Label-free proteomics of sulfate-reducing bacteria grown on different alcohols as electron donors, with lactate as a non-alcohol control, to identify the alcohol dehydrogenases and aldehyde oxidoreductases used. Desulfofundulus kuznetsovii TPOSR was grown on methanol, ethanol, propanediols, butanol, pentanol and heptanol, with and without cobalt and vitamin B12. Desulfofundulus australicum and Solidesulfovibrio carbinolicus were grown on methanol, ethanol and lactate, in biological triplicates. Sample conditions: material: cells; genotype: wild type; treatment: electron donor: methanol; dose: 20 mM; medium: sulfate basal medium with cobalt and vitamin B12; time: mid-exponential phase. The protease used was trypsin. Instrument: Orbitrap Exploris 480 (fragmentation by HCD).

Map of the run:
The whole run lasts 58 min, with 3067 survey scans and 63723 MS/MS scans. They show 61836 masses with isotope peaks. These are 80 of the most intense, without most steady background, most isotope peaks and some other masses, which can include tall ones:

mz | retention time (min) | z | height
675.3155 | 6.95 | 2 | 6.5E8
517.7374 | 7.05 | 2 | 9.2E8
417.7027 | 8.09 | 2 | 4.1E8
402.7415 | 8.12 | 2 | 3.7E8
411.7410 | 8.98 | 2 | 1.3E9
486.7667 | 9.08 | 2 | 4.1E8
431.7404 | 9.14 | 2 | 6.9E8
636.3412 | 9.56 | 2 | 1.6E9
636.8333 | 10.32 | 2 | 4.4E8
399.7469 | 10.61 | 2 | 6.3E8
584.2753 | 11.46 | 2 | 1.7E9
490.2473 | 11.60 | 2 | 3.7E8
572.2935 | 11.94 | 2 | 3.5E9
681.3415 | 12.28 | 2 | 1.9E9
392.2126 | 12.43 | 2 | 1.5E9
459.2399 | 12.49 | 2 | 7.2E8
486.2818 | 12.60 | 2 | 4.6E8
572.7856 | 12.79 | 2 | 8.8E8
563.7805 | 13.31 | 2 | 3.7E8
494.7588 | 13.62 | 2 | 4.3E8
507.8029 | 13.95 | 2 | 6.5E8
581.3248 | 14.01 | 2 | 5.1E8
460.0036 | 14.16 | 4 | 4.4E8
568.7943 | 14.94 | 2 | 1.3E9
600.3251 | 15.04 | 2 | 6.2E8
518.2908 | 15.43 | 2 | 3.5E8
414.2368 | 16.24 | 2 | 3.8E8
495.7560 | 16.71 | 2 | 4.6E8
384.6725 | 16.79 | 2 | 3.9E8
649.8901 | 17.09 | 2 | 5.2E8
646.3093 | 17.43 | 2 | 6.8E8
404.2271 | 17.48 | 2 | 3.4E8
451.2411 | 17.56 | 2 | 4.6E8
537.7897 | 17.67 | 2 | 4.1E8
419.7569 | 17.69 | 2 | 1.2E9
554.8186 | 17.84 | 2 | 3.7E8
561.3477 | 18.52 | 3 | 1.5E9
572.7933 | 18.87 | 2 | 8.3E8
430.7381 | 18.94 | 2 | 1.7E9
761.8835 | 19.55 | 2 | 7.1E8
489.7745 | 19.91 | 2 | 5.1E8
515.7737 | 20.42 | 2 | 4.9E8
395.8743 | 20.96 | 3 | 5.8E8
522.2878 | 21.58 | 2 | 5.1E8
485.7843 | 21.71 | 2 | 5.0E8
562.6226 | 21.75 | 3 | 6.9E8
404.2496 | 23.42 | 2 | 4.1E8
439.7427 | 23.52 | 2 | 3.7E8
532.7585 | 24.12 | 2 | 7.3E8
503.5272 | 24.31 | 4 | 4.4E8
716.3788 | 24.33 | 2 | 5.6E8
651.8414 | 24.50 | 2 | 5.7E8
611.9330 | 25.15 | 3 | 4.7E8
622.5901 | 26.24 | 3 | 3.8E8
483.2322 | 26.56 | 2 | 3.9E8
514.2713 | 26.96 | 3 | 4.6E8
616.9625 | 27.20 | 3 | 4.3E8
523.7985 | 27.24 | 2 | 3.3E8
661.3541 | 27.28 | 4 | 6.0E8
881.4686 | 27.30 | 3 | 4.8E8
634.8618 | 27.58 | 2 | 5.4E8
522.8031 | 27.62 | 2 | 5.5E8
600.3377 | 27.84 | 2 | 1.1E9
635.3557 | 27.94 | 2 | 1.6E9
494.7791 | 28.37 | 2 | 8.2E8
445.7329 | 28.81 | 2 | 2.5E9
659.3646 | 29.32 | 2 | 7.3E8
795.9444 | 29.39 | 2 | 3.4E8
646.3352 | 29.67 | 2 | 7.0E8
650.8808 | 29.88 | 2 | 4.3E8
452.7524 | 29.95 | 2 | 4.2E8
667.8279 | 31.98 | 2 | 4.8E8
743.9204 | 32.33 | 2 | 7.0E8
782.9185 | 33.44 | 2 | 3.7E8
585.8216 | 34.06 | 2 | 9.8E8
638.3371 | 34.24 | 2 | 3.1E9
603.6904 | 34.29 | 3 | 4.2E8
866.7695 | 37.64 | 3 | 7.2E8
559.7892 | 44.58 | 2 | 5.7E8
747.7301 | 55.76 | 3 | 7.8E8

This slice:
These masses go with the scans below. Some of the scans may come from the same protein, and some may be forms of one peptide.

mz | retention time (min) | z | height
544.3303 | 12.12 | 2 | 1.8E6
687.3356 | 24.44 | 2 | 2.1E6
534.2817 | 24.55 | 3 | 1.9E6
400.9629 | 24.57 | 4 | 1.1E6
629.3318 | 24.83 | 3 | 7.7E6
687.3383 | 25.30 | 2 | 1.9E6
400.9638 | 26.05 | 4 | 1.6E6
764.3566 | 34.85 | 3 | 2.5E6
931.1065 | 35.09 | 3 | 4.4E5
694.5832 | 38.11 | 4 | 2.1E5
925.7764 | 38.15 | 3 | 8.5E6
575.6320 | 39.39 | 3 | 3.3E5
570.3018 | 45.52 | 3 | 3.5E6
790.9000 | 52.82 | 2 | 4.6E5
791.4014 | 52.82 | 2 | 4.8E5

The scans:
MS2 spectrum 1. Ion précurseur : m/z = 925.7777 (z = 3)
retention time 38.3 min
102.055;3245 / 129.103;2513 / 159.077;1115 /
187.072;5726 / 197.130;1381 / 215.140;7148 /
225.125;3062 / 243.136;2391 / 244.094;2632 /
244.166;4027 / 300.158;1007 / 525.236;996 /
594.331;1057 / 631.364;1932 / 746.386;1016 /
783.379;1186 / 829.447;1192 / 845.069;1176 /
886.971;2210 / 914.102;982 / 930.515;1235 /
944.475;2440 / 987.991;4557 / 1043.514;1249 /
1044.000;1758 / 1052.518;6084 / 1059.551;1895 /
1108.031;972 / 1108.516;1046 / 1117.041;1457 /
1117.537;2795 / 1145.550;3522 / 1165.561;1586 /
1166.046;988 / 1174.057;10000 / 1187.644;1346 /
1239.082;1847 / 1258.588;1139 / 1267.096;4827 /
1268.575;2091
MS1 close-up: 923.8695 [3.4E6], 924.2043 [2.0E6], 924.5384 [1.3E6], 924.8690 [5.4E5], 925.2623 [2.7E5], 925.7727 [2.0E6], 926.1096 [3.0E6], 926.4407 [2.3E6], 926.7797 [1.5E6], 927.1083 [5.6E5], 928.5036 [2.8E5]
Likeliest peptide: ELGEGGEESDDLDELKEALDKAGMPK
Match confidence: 0.99
From: Lon protease (lon, A0A4P6HPL7, Solidesulfovibrio carbinolicus)
Interpreted peaks: 244.166 is y(2), 631.364 is y(6), 746.386 is y(7), 930.515 is y(9), 1059.551 is y(10), 1187.644 is y(11), 594.331 is y(11)^2, 829.447 is y(15)^2, 886.971 is y(16)^2, 944.475 is y(17)^2, 987.991 is y(18)^2, 1052.518 is y(19)^2, 1117.041 is y(20)^2, 1145.550 is y(21)^2, 1174.057 is y(22)^2, 1267.096 is y(24)^2, 845.069 is y(24)^3, 243.136 is b(2), 300.158 is b(3), 129.103 is y(1)-18, 1043.514 is y(19)-18^2, 1044.000 is y(19)-17^2, 1108.031 is y(20)-18^2, 1108.516 is y(20)-17^2, 1165.561 is y(22)-17^2, 1258.588 is y(24)-17^2, 225.125 is b(2)-18, 525.236 is b(6)-18, 102.055 is a(1), 215.140 is a(2), 159.077 is internal-GE-28, 187.072 is internal-GE, 244.094 is internal-GEG, 1117.537 is y(20)^2+i

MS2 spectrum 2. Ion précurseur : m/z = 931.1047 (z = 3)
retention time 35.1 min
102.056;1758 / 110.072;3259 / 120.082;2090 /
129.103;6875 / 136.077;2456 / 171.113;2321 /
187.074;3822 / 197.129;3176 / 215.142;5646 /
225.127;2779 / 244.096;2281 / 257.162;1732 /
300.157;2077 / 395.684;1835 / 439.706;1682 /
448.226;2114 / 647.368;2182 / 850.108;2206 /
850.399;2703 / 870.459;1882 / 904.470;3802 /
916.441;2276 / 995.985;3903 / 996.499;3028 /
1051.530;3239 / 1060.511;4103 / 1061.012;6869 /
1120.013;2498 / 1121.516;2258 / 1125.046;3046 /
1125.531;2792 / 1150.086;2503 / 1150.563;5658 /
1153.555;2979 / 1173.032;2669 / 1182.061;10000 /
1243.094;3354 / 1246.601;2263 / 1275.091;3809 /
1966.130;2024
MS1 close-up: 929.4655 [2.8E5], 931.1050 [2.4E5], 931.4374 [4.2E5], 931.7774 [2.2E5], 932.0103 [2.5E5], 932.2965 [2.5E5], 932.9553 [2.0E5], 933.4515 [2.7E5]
Compared with scan 1, this peptide measures about 15.98 Da heavier. Shared peaks include scan 1's b(3). Moved by the same mass, divided by the ion's charge: that scan's y(18)^2 to 995.985, y(19)^2 to 1060.511, y(20)^2 to 1125.046, y(21)^2 to 1153.555, y(22)^2 to 1182.061.
Likeliest peptide: ELGEGGEESDDLDELKEALDKAGM(+15.99)PK
Match confidence: 0.90
From: Lon protease (lon, A0A4P6HPL7, Solidesulfovibrio carbinolicus)
Interpreted peaks: 448.226 is y(4), 647.368 is y(6), 995.985 is y(18)^2, 1060.511 is y(19)^2, 1125.046 is y(20)^2, 1153.555 is y(21)^2, 1182.061 is y(22)^2, 1246.601 is y(23)^2, 1275.091 is y(24)^2, 850.399 is y(24)^3, 300.157 is b(3), 129.103 is y(1)-18, 1173.032 is y(22)-18^2, 1243.094 is y(24)-64^2, 225.127 is b(2)-18, 102.056 is a(1), 215.142 is a(2), 244.096 is internal-GEG, 257.162 is internal-KAG, 1061.012 is y(19)^2+i

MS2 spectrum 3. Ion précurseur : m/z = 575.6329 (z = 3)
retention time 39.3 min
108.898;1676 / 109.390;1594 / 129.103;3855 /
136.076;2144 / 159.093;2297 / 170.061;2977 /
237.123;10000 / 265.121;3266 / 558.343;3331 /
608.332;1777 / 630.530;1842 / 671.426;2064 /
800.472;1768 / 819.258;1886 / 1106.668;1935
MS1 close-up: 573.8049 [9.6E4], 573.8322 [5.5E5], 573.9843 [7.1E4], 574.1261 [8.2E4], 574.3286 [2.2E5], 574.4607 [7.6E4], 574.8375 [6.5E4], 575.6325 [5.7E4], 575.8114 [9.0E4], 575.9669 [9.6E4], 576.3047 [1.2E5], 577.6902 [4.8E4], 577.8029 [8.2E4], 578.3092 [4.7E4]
Likeliest peptide: TYLDWM(+15.99)VELPWKK
Match confidence: 0.90
From: Lon protease (lon, A0A4P6HPL7, Solidesulfovibrio carbinolicus)
Interpreted peaks: 558.343 is y(4), 671.426 is y(5), 800.472 is y(6), 265.121 is b(2), 129.103 is y(1)-18, 237.123 is a(2), 136.076 is immonium Y, 159.093 is immonium W

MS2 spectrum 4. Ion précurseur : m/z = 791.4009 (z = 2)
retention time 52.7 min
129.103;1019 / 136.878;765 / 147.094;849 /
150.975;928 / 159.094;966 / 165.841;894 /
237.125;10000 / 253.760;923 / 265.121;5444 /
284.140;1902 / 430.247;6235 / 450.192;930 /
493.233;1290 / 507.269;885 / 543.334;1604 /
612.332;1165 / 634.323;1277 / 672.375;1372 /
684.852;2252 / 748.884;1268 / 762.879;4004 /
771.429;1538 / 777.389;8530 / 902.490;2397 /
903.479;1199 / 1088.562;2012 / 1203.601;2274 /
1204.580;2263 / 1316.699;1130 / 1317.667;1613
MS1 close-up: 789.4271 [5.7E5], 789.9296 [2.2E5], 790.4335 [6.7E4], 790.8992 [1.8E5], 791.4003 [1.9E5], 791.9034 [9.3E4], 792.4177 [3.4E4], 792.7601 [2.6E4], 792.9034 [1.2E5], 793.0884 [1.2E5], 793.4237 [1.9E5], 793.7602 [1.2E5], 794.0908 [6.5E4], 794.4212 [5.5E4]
Likeliest peptide: TYLDWMVELPWK picked at isotope +1
Match confidence: 0.99
From: Lon protease (lon, A0A4P6HPL7, Solidesulfovibrio carbinolicus)
Interpreted peaks: 430.247 is y(3), 543.334 is y(4), 672.375 is y(5), 902.490 is y(7), 1088.562 is y(8), 1203.601 is y(9), 1316.699 is y(10), 265.121 is b(2), 493.233 is b(4), 129.103 is y(1)-18, 237.125 is a(2), 284.140 is internal-PW, 159.094 is immonium W

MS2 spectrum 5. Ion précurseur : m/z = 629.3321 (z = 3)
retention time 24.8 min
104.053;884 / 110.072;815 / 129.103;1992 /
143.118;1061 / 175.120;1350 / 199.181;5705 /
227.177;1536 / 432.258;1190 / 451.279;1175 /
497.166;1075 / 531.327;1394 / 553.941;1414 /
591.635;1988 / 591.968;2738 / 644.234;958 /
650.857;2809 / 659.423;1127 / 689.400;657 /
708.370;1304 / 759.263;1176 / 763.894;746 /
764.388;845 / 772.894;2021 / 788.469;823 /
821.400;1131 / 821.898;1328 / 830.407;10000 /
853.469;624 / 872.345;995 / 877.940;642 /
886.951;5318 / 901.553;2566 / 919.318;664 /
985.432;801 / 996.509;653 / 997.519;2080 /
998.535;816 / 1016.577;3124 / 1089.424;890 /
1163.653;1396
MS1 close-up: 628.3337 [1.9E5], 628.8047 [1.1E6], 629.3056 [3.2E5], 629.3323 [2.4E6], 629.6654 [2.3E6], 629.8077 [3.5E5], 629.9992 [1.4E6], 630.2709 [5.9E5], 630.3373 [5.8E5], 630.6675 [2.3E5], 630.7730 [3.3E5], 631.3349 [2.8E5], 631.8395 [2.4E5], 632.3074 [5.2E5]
Likeliest peptide: ILDEDHFDLEKVKER
Match confidence: 0.99
From: Lon protease (lon, A0A4P6HPL7, Solidesulfovibrio carbinolicus)
Interpreted peaks: 175.120 is y(1), 432.258 is y(3), 531.327 is y(4), 659.423 is y(5), 788.469 is y(6), 901.553 is y(7), 451.279 is y(7)^2, 1016.577 is y(8), 1163.653 is y(9), 650.857 is y(10)^2, 708.370 is y(11)^2, 772.894 is y(12)^2, 830.407 is y(13)^2, 553.941 is y(13)^3, 886.951 is y(14)^2, 591.635 is y(14)^3, 227.177 is b(2), 985.432 is b(8), 763.894 is y(12)-18^2, 821.400 is y(13)-18^2, 821.898 is y(13)-17^2, 877.940 is y(14)-18^2, 199.181 is a(2), 497.166 is internal-DEDH, 110.072 is immonium H, 591.968 is y(14)^3+i, 764.388 is y(12)-18^2+i

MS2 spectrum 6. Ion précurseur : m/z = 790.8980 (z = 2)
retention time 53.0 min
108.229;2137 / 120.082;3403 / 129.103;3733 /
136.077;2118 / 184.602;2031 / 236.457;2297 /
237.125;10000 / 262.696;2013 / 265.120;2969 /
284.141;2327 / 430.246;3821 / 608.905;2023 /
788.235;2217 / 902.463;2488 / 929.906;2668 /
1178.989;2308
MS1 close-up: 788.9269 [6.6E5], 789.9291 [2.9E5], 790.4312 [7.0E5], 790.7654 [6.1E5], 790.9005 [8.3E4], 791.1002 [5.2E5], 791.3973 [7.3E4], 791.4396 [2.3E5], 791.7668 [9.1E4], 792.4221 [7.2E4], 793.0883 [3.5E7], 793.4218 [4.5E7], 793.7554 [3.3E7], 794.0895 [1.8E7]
Likeliest peptide: TYLDWMVELPWK
Match confidence: 0.90
From: Lon protease (lon, A0A4P6HPL7, Solidesulfovibrio carbinolicus)
Interpreted peaks: 430.246 is y(3), 902.463 is y(7), 265.120 is b(2), 129.103 is y(1)-18, 237.125 is a(2), 284.141 is internal-PW, 136.077 is immonium Y

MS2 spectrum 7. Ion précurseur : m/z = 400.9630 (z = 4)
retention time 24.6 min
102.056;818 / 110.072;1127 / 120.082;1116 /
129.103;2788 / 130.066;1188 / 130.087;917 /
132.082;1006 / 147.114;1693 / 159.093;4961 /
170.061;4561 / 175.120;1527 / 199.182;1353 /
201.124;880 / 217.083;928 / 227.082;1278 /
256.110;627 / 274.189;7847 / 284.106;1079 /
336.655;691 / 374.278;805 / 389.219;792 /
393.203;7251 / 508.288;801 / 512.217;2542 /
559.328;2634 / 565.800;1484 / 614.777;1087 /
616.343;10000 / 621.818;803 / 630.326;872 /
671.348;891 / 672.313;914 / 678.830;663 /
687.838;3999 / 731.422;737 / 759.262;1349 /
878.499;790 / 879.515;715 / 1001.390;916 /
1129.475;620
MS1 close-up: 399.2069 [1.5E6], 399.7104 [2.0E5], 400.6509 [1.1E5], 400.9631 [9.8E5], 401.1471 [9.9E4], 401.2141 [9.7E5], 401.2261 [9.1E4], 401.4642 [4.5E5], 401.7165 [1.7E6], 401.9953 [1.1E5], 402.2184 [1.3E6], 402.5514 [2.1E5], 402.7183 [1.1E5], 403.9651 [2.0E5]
Against scan 5, this peptide measures about 285.15 Da lighter. Moved by the same mass, divided by the ion's charge: that scan's y(5) to 374.278 (y(3) here), y(8) to 731.422 (y(6) here), y(9) to 878.499 (y(7) here), y(10)^2 to 508.288 (y(8)^2 here), y(11)^2 to 565.800 (y(9)^2 here).
Likeliest peptide: ILDEDHFDLEKVK
Match confidence: 0.99
From: Lon protease (lon, A0A4P6HPL7, Solidesulfovibrio carbinolicus)
Interpreted peaks: 147.114 is y(1), 374.278 is y(3), 731.422 is y(6), 878.499 is y(7), 508.288 is y(8)^2, 565.800 is y(9)^2, 630.326 is y(10)^2, 687.838 is y(11)^2, 129.103 is y(1)-18, 130.087 is y(1)-17, 621.818 is y(10)-17^2, 678.830 is y(11)-18^2, 199.182 is a(2), 102.056 is immonium E, 110.072 is immonium H, 120.082 is immonium F

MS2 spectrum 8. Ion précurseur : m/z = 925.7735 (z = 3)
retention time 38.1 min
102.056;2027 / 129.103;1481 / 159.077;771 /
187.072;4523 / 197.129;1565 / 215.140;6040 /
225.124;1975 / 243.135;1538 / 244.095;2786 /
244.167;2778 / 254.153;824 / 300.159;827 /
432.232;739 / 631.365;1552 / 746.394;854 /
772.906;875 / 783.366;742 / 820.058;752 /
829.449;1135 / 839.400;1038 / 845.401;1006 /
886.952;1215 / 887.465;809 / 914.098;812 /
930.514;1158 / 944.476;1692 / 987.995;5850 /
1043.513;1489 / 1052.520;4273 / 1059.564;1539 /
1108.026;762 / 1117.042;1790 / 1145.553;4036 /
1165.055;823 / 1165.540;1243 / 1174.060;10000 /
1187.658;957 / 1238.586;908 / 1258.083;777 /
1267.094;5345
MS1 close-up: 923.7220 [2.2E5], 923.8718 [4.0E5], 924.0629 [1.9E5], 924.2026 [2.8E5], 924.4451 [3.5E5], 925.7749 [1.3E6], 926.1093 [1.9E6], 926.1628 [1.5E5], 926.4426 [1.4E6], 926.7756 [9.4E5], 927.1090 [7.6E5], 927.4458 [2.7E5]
The same precursor as scan 1 and at about the same time. Shared peaks include scan 1's y(16)^2, y(17)^2, y(18)^2, y(19)^2, y(20)^2, y(21)^2, y(22)^2 and y(24)^2.
Likeliest peptide: ELGEGGEESDDLDELKEALDKAGMPK
Match confidence: 0.99
From: Lon protease (lon, A0A4P6HPL7, Solidesulfovibrio carbinolicus)
Interpreted peaks: 244.167 is y(2), 432.232 is y(4), 631.365 is y(6), 746.394 is y(7), 930.514 is y(9), 1059.564 is y(10), 1187.658 is y(11), 772.906 is y(14)^2, 829.449 is y(15)^2, 886.952 is y(16)^2, 944.476 is y(17)^2, 987.995 is y(18)^2, 1052.520 is y(19)^2, 1117.042 is y(20)^2, 1145.553 is y(21)^2, 1174.060 is y(22)^2, 1238.586 is y(23)^2, 1267.094 is y(24)^2, 243.135 is b(2), 300.159 is b(3), 129.103 is y(1)-18, 1043.513 is y(19)-18^2, 1108.026 is y(20)-18^2, 1165.055 is y(22)-18^2, 1165.540 is y(22)-17^2, 1258.083 is y(24)-18^2, 225.124 is b(2)-18, 102.056 is a(1), 215.140 is a(2), 159.077 is internal-GE-28, 187.072 is internal-GE, 244.095 is internal-GEG

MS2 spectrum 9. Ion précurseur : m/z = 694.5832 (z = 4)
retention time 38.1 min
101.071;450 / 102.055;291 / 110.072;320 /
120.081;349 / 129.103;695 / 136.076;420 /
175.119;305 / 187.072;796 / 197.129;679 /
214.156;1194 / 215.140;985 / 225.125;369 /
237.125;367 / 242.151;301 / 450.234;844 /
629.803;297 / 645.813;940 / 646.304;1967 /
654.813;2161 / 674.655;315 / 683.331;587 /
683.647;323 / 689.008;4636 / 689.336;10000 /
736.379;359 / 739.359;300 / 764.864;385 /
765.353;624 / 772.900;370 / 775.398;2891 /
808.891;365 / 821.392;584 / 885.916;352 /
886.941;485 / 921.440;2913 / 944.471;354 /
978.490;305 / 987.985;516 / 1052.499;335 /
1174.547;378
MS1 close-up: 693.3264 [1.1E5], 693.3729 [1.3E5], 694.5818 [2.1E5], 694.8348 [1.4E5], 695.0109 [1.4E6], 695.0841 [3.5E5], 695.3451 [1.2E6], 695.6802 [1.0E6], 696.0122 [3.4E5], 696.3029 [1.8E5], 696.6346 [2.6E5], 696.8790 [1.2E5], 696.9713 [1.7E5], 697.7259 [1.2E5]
The same neutral mass as scan 8, in a different charge state and at about the same time. The peaks in common include scan 8's y(14)^2, y(16)^2, y(17)^2, y(18)^2 and y(19)^2.
Likeliest peptide: ELGEGGEESDDLDELKEALDKAGMPK
Match confidence: 0.60
Runners-up: none of these, probability 0.40
From: Lon protease (lon, A0A4P6HPL7, Solidesulfovibrio carbinolicus), if the peptide is right
Interpreted peaks: 772.900 is y(14)^2, 886.941 is y(16)^2, 944.471 is y(17)^2, 987.985 is y(18)^2, 1052.499 is y(19)^2, 129.103 is y(1)-18, 225.125 is b(2)-18, 102.055 is a(1), 215.140 is a(2)

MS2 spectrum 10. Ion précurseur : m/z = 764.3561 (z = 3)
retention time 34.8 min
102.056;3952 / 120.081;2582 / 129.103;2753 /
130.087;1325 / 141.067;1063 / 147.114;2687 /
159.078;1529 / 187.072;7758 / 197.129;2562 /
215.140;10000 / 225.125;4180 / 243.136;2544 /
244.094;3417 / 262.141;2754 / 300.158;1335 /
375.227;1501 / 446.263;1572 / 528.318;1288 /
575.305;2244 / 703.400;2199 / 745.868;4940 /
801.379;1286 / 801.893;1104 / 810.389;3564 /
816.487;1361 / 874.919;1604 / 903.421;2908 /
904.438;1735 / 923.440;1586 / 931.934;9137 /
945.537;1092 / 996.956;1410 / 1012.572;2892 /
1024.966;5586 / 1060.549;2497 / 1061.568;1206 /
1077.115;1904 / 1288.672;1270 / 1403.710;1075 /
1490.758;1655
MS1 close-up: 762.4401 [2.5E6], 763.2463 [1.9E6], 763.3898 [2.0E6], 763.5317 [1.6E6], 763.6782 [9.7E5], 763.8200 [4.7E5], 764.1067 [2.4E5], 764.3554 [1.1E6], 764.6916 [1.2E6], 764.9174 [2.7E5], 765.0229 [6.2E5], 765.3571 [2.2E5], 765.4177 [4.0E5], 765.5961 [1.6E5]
Relative to scan 8, this peptide measures about 484.25 Da lighter. Shared peaks include that scan's b(2) and b(3). Moved by the same mass: that scan's y(6) to 147.114 (y(1) here), y(7) to 262.141 (y(2) here), y(9) to 446.263 (y(4) here), y(10) to 575.305 (y(5) here), y(11) to 703.400 (y(6) here).
Likeliest peptide: ELGEGGEESDDLDELKEALDK
Match confidence: 0.99
From: Lon protease (lon, A0A4P6HPL7, Solidesulfovibrio carbinolicus)
Interpreted peaks: 147.114 is y(1), 262.141 is y(2), 375.227 is y(3), 446.263 is y(4), 575.305 is y(5), 703.400 is y(6), 816.487 is y(7), 945.537 is y(8), 1060.549 is y(9), 1288.672 is y(11), 1403.710 is y(12), 745.868 is y(13)^2, 810.389 is y(14)^2, 874.919 is y(15)^2, 903.421 is y(16)^2, 931.934 is y(17)^2, 1024.966 is y(19)^2, 243.136 is b(2), 300.158 is b(3), 129.103 is y(1)-18, 130.087 is y(1)-17, 801.379 is y(14)-18^2, 225.125 is b(2)-18, 102.056 is a(1), 215.140 is a(2), 159.078 is internal-GE-28, 187.072 is internal-GE, 244.094 is internal-GEG

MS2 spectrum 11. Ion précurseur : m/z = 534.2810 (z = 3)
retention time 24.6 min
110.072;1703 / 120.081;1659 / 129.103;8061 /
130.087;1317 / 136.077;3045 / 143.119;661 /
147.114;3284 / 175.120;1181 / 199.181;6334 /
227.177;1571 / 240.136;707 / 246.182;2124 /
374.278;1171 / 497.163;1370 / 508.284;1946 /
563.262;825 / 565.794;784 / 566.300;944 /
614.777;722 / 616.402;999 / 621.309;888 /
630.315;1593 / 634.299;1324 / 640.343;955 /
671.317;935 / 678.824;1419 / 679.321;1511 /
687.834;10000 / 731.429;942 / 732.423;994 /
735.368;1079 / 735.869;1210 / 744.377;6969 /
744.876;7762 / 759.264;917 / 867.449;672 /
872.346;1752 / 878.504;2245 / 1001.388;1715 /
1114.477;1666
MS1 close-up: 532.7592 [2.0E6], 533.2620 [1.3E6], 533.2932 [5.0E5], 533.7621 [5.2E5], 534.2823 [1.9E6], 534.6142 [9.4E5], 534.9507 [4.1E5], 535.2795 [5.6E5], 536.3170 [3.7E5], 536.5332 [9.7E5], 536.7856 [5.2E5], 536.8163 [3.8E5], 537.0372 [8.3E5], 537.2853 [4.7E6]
Same neutral mass as scan 7, at another charge and at about the same time. Recurring here: scan 7's y(1), y(3), y(6), y(7), y(8)^2, y(9)^2, y(10)^2 and y(11)^2.
Likeliest peptide: ILDEDHFDLEKVK
Match confidence: 0.99
From: Lon protease (lon, A0A4P6HPL7, Solidesulfovibrio carbinolicus)
Interpreted peaks: 147.114 is y(1), 246.182 is y(2), 374.278 is y(3), 616.402 is y(5), 731.429 is y(6), 878.504 is y(7), 508.284 is y(8)^2, 565.794 is y(9)^2, 630.315 is y(10)^2, 687.834 is y(11)^2, 744.377 is y(12)^2, 227.177 is b(2), 129.103 is y(1)-18, 130.087 is y(1)-17, 621.309 is y(10)-18^2, 678.824 is y(11)-18^2, 679.321 is y(11)-17^2, 735.368 is y(12)-18^2, 735.869 is y(12)-17^2, 199.181 is a(2), 497.163 is internal-DEDH, 110.072 is immonium H, 120.081 is immonium F, 566.300 is y(9)^2+i, 744.876 is y(12)^2+i

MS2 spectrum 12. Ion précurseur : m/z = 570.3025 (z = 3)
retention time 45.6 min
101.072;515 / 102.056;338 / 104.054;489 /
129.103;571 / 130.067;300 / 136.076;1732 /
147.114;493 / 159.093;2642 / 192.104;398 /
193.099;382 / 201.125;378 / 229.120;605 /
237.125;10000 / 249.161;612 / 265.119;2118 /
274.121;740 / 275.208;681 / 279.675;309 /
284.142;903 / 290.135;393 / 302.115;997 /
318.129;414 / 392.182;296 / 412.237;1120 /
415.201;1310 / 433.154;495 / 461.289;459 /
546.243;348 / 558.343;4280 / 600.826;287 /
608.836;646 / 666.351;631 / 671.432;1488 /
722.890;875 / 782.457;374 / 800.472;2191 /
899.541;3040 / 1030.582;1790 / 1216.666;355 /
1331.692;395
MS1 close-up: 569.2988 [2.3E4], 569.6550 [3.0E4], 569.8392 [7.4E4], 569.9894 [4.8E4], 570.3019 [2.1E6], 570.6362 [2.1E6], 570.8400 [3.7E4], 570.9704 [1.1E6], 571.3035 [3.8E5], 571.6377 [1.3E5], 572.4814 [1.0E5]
Relative to scan 3, this peptide measures about 15.99 Da lighter. Shared peaks include that scan's b(2), y(4), y(5) and y(6).
Likeliest peptide: TYLDWMVELPWKK
Match confidence: 0.99
From: Lon protease (lon, A0A4P6HPL7, Solidesulfovibrio carbinolicus)
Interpreted peaks: 147.114 is y(1), 275.208 is y(2), 461.289 is y(3), 558.343 is y(4), 279.675 is y(4)^2, 671.432 is y(5), 800.472 is y(6), 899.541 is y(7), 1030.582 is y(8), 1216.666 is y(9), 608.836 is y(9)^2, 1331.692 is y(10), 666.351 is y(10)^2, 722.890 is y(11)^2, 265.119 is b(2), 129.103 is y(1)-18, 782.457 is y(6)-18, 237.125 is a(2), 201.125 is internal-LD-28, 229.120 is internal-LD, 274.121 is internal-DW-28, 284.142 is internal-PW, 290.135 is internal-WM-28, 302.115 is internal-DW, 318.129 is internal-WM, 392.182 is internal-YLD, 412.237 is internal-PWK, 415.201 is internal-LDW, 433.154 is internal-DWM, 546.243 is internal-LDWM, 102.056 is immonium E, 104.054 is immonium M, 136.076 is immonium Y, 159.093 is immonium W

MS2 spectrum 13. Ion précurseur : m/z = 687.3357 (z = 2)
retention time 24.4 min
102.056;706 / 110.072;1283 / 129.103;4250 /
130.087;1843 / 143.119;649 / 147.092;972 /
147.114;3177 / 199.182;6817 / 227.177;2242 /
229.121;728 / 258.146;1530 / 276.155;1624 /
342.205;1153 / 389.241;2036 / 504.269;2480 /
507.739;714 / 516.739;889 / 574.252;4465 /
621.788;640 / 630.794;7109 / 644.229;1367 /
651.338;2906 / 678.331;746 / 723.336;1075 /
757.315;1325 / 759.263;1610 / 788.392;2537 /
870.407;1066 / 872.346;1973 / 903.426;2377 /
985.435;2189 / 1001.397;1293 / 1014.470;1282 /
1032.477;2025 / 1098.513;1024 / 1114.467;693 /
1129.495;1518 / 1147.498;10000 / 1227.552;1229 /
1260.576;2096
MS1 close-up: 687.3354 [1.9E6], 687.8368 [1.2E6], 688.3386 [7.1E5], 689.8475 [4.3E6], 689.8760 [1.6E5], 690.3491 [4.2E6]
Relative to scan 11, the neutral mass is about 227.16 Da lighter. Recurring here: that scan's b(2) and y(1). Shifted by that mass, divided by the ion's charge: that scan's y(5) to 389.241 (y(3) here), y(6) to 504.269 (y(4) here), y(7) to 651.338 (y(5) here), y(10)^2 to 516.739 (y(8)^2 here), y(11)^2 to 574.252 (y(9)^2 here).
Likeliest peptide: ILDEDHFDLEK
Match confidence: 0.99
From: Lon protease (lon, A0A4P6HPL7, Solidesulfovibrio carbinolicus)
Interpreted peaks: 147.114 is y(1), 276.155 is y(2), 389.241 is y(3), 504.269 is y(4), 651.338 is y(5), 788.392 is y(6), 903.426 is y(7), 1032.477 is y(8), 516.739 is y(8)^2, 1147.498 is y(9), 574.252 is y(9)^2, 1260.576 is y(10), 630.794 is y(10)^2, 227.177 is b(2), 342.205 is b(3), 723.336 is b(6), 870.407 is b(7), 985.435 is b(8), 1098.513 is b(9), 1227.552 is b(10), 129.103 is y(1)-18, 130.087 is y(1)-17, 258.146 is y(2)-18, 1129.495 is y(9)-18, 621.788 is y(10)-18^2, 199.182 is a(2), 678.331 is parent-18^2, 229.121 is internal-LD, 102.056 is immonium E, 110.072 is immonium H

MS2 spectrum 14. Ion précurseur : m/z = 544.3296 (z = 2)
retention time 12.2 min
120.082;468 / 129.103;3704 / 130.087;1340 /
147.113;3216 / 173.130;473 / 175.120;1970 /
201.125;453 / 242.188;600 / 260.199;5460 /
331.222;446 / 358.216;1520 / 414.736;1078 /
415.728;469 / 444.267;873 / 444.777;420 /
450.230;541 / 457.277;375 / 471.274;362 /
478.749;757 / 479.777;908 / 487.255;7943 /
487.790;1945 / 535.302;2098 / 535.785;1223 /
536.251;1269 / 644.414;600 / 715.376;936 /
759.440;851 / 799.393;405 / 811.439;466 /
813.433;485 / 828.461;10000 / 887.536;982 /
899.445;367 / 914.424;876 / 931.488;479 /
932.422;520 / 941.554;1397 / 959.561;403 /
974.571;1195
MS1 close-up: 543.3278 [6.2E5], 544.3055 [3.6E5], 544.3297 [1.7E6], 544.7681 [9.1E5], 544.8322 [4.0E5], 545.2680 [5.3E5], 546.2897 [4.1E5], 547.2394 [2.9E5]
Likeliest peptide: LSKDRLDIK
Match confidence: 0.99
From: Lon protease (lon, A0A4P6HPL7, Solidesulfovibrio carbinolicus)
Interpreted peaks: 147.113 is y(1), 260.199 is y(2), 644.414 is y(5), 759.440 is y(6), 887.536 is y(7), 444.267 is y(7)^2, 974.571 is y(8), 487.790 is y(8)^2, 201.125 is b(2), 828.461 is b(7), 414.736 is b(7)^2, 941.554 is b(8), 471.274 is b(8)^2, 129.103 is y(1)-18, 130.087 is y(1)-17, 242.188 is y(2)-18, 811.439 is b(7)-17, 173.130 is a(2)

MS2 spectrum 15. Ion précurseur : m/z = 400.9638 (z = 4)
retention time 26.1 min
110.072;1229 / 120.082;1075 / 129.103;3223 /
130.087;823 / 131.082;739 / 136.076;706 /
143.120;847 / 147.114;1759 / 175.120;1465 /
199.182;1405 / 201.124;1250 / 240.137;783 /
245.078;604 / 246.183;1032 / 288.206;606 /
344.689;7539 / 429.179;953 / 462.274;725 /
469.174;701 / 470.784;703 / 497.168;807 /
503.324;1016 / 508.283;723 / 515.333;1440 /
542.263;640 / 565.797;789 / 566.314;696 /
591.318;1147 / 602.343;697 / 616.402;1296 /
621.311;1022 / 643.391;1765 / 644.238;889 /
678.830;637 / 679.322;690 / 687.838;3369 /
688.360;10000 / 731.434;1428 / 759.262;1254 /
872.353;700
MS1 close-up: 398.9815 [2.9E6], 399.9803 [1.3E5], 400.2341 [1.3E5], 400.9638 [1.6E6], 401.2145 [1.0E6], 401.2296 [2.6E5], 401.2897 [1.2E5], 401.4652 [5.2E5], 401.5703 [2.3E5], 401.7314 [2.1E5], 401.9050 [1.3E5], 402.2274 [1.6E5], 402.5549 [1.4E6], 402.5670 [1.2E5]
The same precursor as scan 7. Recurring here: that scan's y(1), y(6), y(8)^2, y(9)^2 and y(11)^2.
Likeliest peptide: ILDEDHFDLEKVK
Match confidence: 0.99
From: Lon protease (lon, A0A4P6HPL7, Solidesulfovibrio carbinolicus)
Interpreted peaks: 147.114 is y(1), 246.183 is y(2), 503.324 is y(4), 616.402 is y(5), 731.434 is y(6), 508.283 is y(8)^2, 565.797 is y(9)^2, 687.838 is y(11)^2, 129.103 is y(1)-18, 130.087 is y(1)-17, 621.311 is y(10)-18^2, 678.830 is y(11)-18^2, 679.322 is y(11)-17^2, 199.182 is a(2), 497.168 is internal-DEDH, 110.072 is immonium H, 120.082 is immonium F

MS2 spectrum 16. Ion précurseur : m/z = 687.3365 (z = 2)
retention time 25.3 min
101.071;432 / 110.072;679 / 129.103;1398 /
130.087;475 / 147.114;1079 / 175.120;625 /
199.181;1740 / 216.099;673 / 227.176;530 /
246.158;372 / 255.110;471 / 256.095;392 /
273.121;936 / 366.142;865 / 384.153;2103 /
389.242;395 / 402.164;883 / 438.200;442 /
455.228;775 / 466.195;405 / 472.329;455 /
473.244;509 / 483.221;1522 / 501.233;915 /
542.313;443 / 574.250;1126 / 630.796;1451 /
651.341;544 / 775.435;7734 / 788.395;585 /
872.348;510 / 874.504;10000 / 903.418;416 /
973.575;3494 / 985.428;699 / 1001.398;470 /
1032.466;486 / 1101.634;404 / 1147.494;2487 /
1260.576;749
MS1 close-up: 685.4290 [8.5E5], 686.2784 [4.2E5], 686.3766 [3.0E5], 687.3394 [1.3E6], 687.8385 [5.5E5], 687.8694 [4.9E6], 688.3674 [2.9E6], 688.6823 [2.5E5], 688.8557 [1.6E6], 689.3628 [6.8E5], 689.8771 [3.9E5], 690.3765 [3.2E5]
The same precursor as scan 13. Recurring here: that scan's y(5), y(6), y(7), y(8), y(9), y(9)^2, y(10) and y(10)^2.
Likeliest peptide: ILDEDHFDLEK
Match confidence: 0.99
From: Lon protease (lon, A0A4P6HPL7, Solidesulfovibrio carbinolicus)
Interpreted peaks: 147.114 is y(1), 389.242 is y(3), 651.341 is y(5), 788.395 is y(6), 903.418 is y(7), 1032.466 is y(8), 1147.494 is y(9), 574.250 is y(9)^2, 1260.576 is y(10), 630.796 is y(10)^2, 227.176 is b(2), 985.428 is b(8), 129.103 is y(1)-18, 130.087 is y(1)-17, 199.181 is a(2), 110.072 is immonium H
Probably co-isolated: EGSQVVSSELLAR/2 at m/z 687.87, with 175.120 is y(1), 246.158 is y(2), 402.164 is b(4), 472.329 is y(4), 501.233 is b(5), 775.435 is y(7), 874.504 is y(8), 973.575 is y(9), 1101.634 is y(10)

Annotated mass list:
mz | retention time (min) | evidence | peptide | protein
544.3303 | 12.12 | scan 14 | LSKDRLDIK | lon
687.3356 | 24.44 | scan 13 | ILDEDHFDLEK | lon
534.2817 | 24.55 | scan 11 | ILDEDHFDLEKVK | lon
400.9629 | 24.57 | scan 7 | ILDEDHFDLEKVK | lon
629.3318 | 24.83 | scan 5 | ILDEDHFDLEKVKER | lon
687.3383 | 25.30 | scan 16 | ILDEDHFDLEK | lon
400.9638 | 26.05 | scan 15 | ILDEDHFDLEKVK | lon
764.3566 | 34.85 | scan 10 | ELGEGGEESDDLDELKEALDK | lon
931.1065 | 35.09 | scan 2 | ELGEGGEESDDLDELKEALDKAGM(+15.99)PK | lon
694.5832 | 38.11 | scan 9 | ELGEGGEESDDLDELKEALDKAGMPK (uncertain) | lon, if the peptide is right
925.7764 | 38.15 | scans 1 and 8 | ELGEGGEESDDLDELKEALDKAGMPK | lon
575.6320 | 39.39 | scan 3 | TYLDWM(+15.99)VELPWKK | lon
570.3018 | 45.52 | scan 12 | TYLDWMVELPWKK | lon
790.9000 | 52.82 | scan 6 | TYLDWMVELPWK | lon
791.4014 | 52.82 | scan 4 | TYLDWMVELPWK picked at isotope +1 | lon

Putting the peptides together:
- Scans 1, 2, 3, 4, 5, 6, 7, 8, 10, 11, 12, 13, 14, 15 and 16: 8 peptides of Lon protease (lon, A0A4P6HPL7, Solidesulfovibrio carbinolicus). These scans cover residues 270-295, 323-344 and 349-363 of its 808 residues. Scan 9 may belong here too.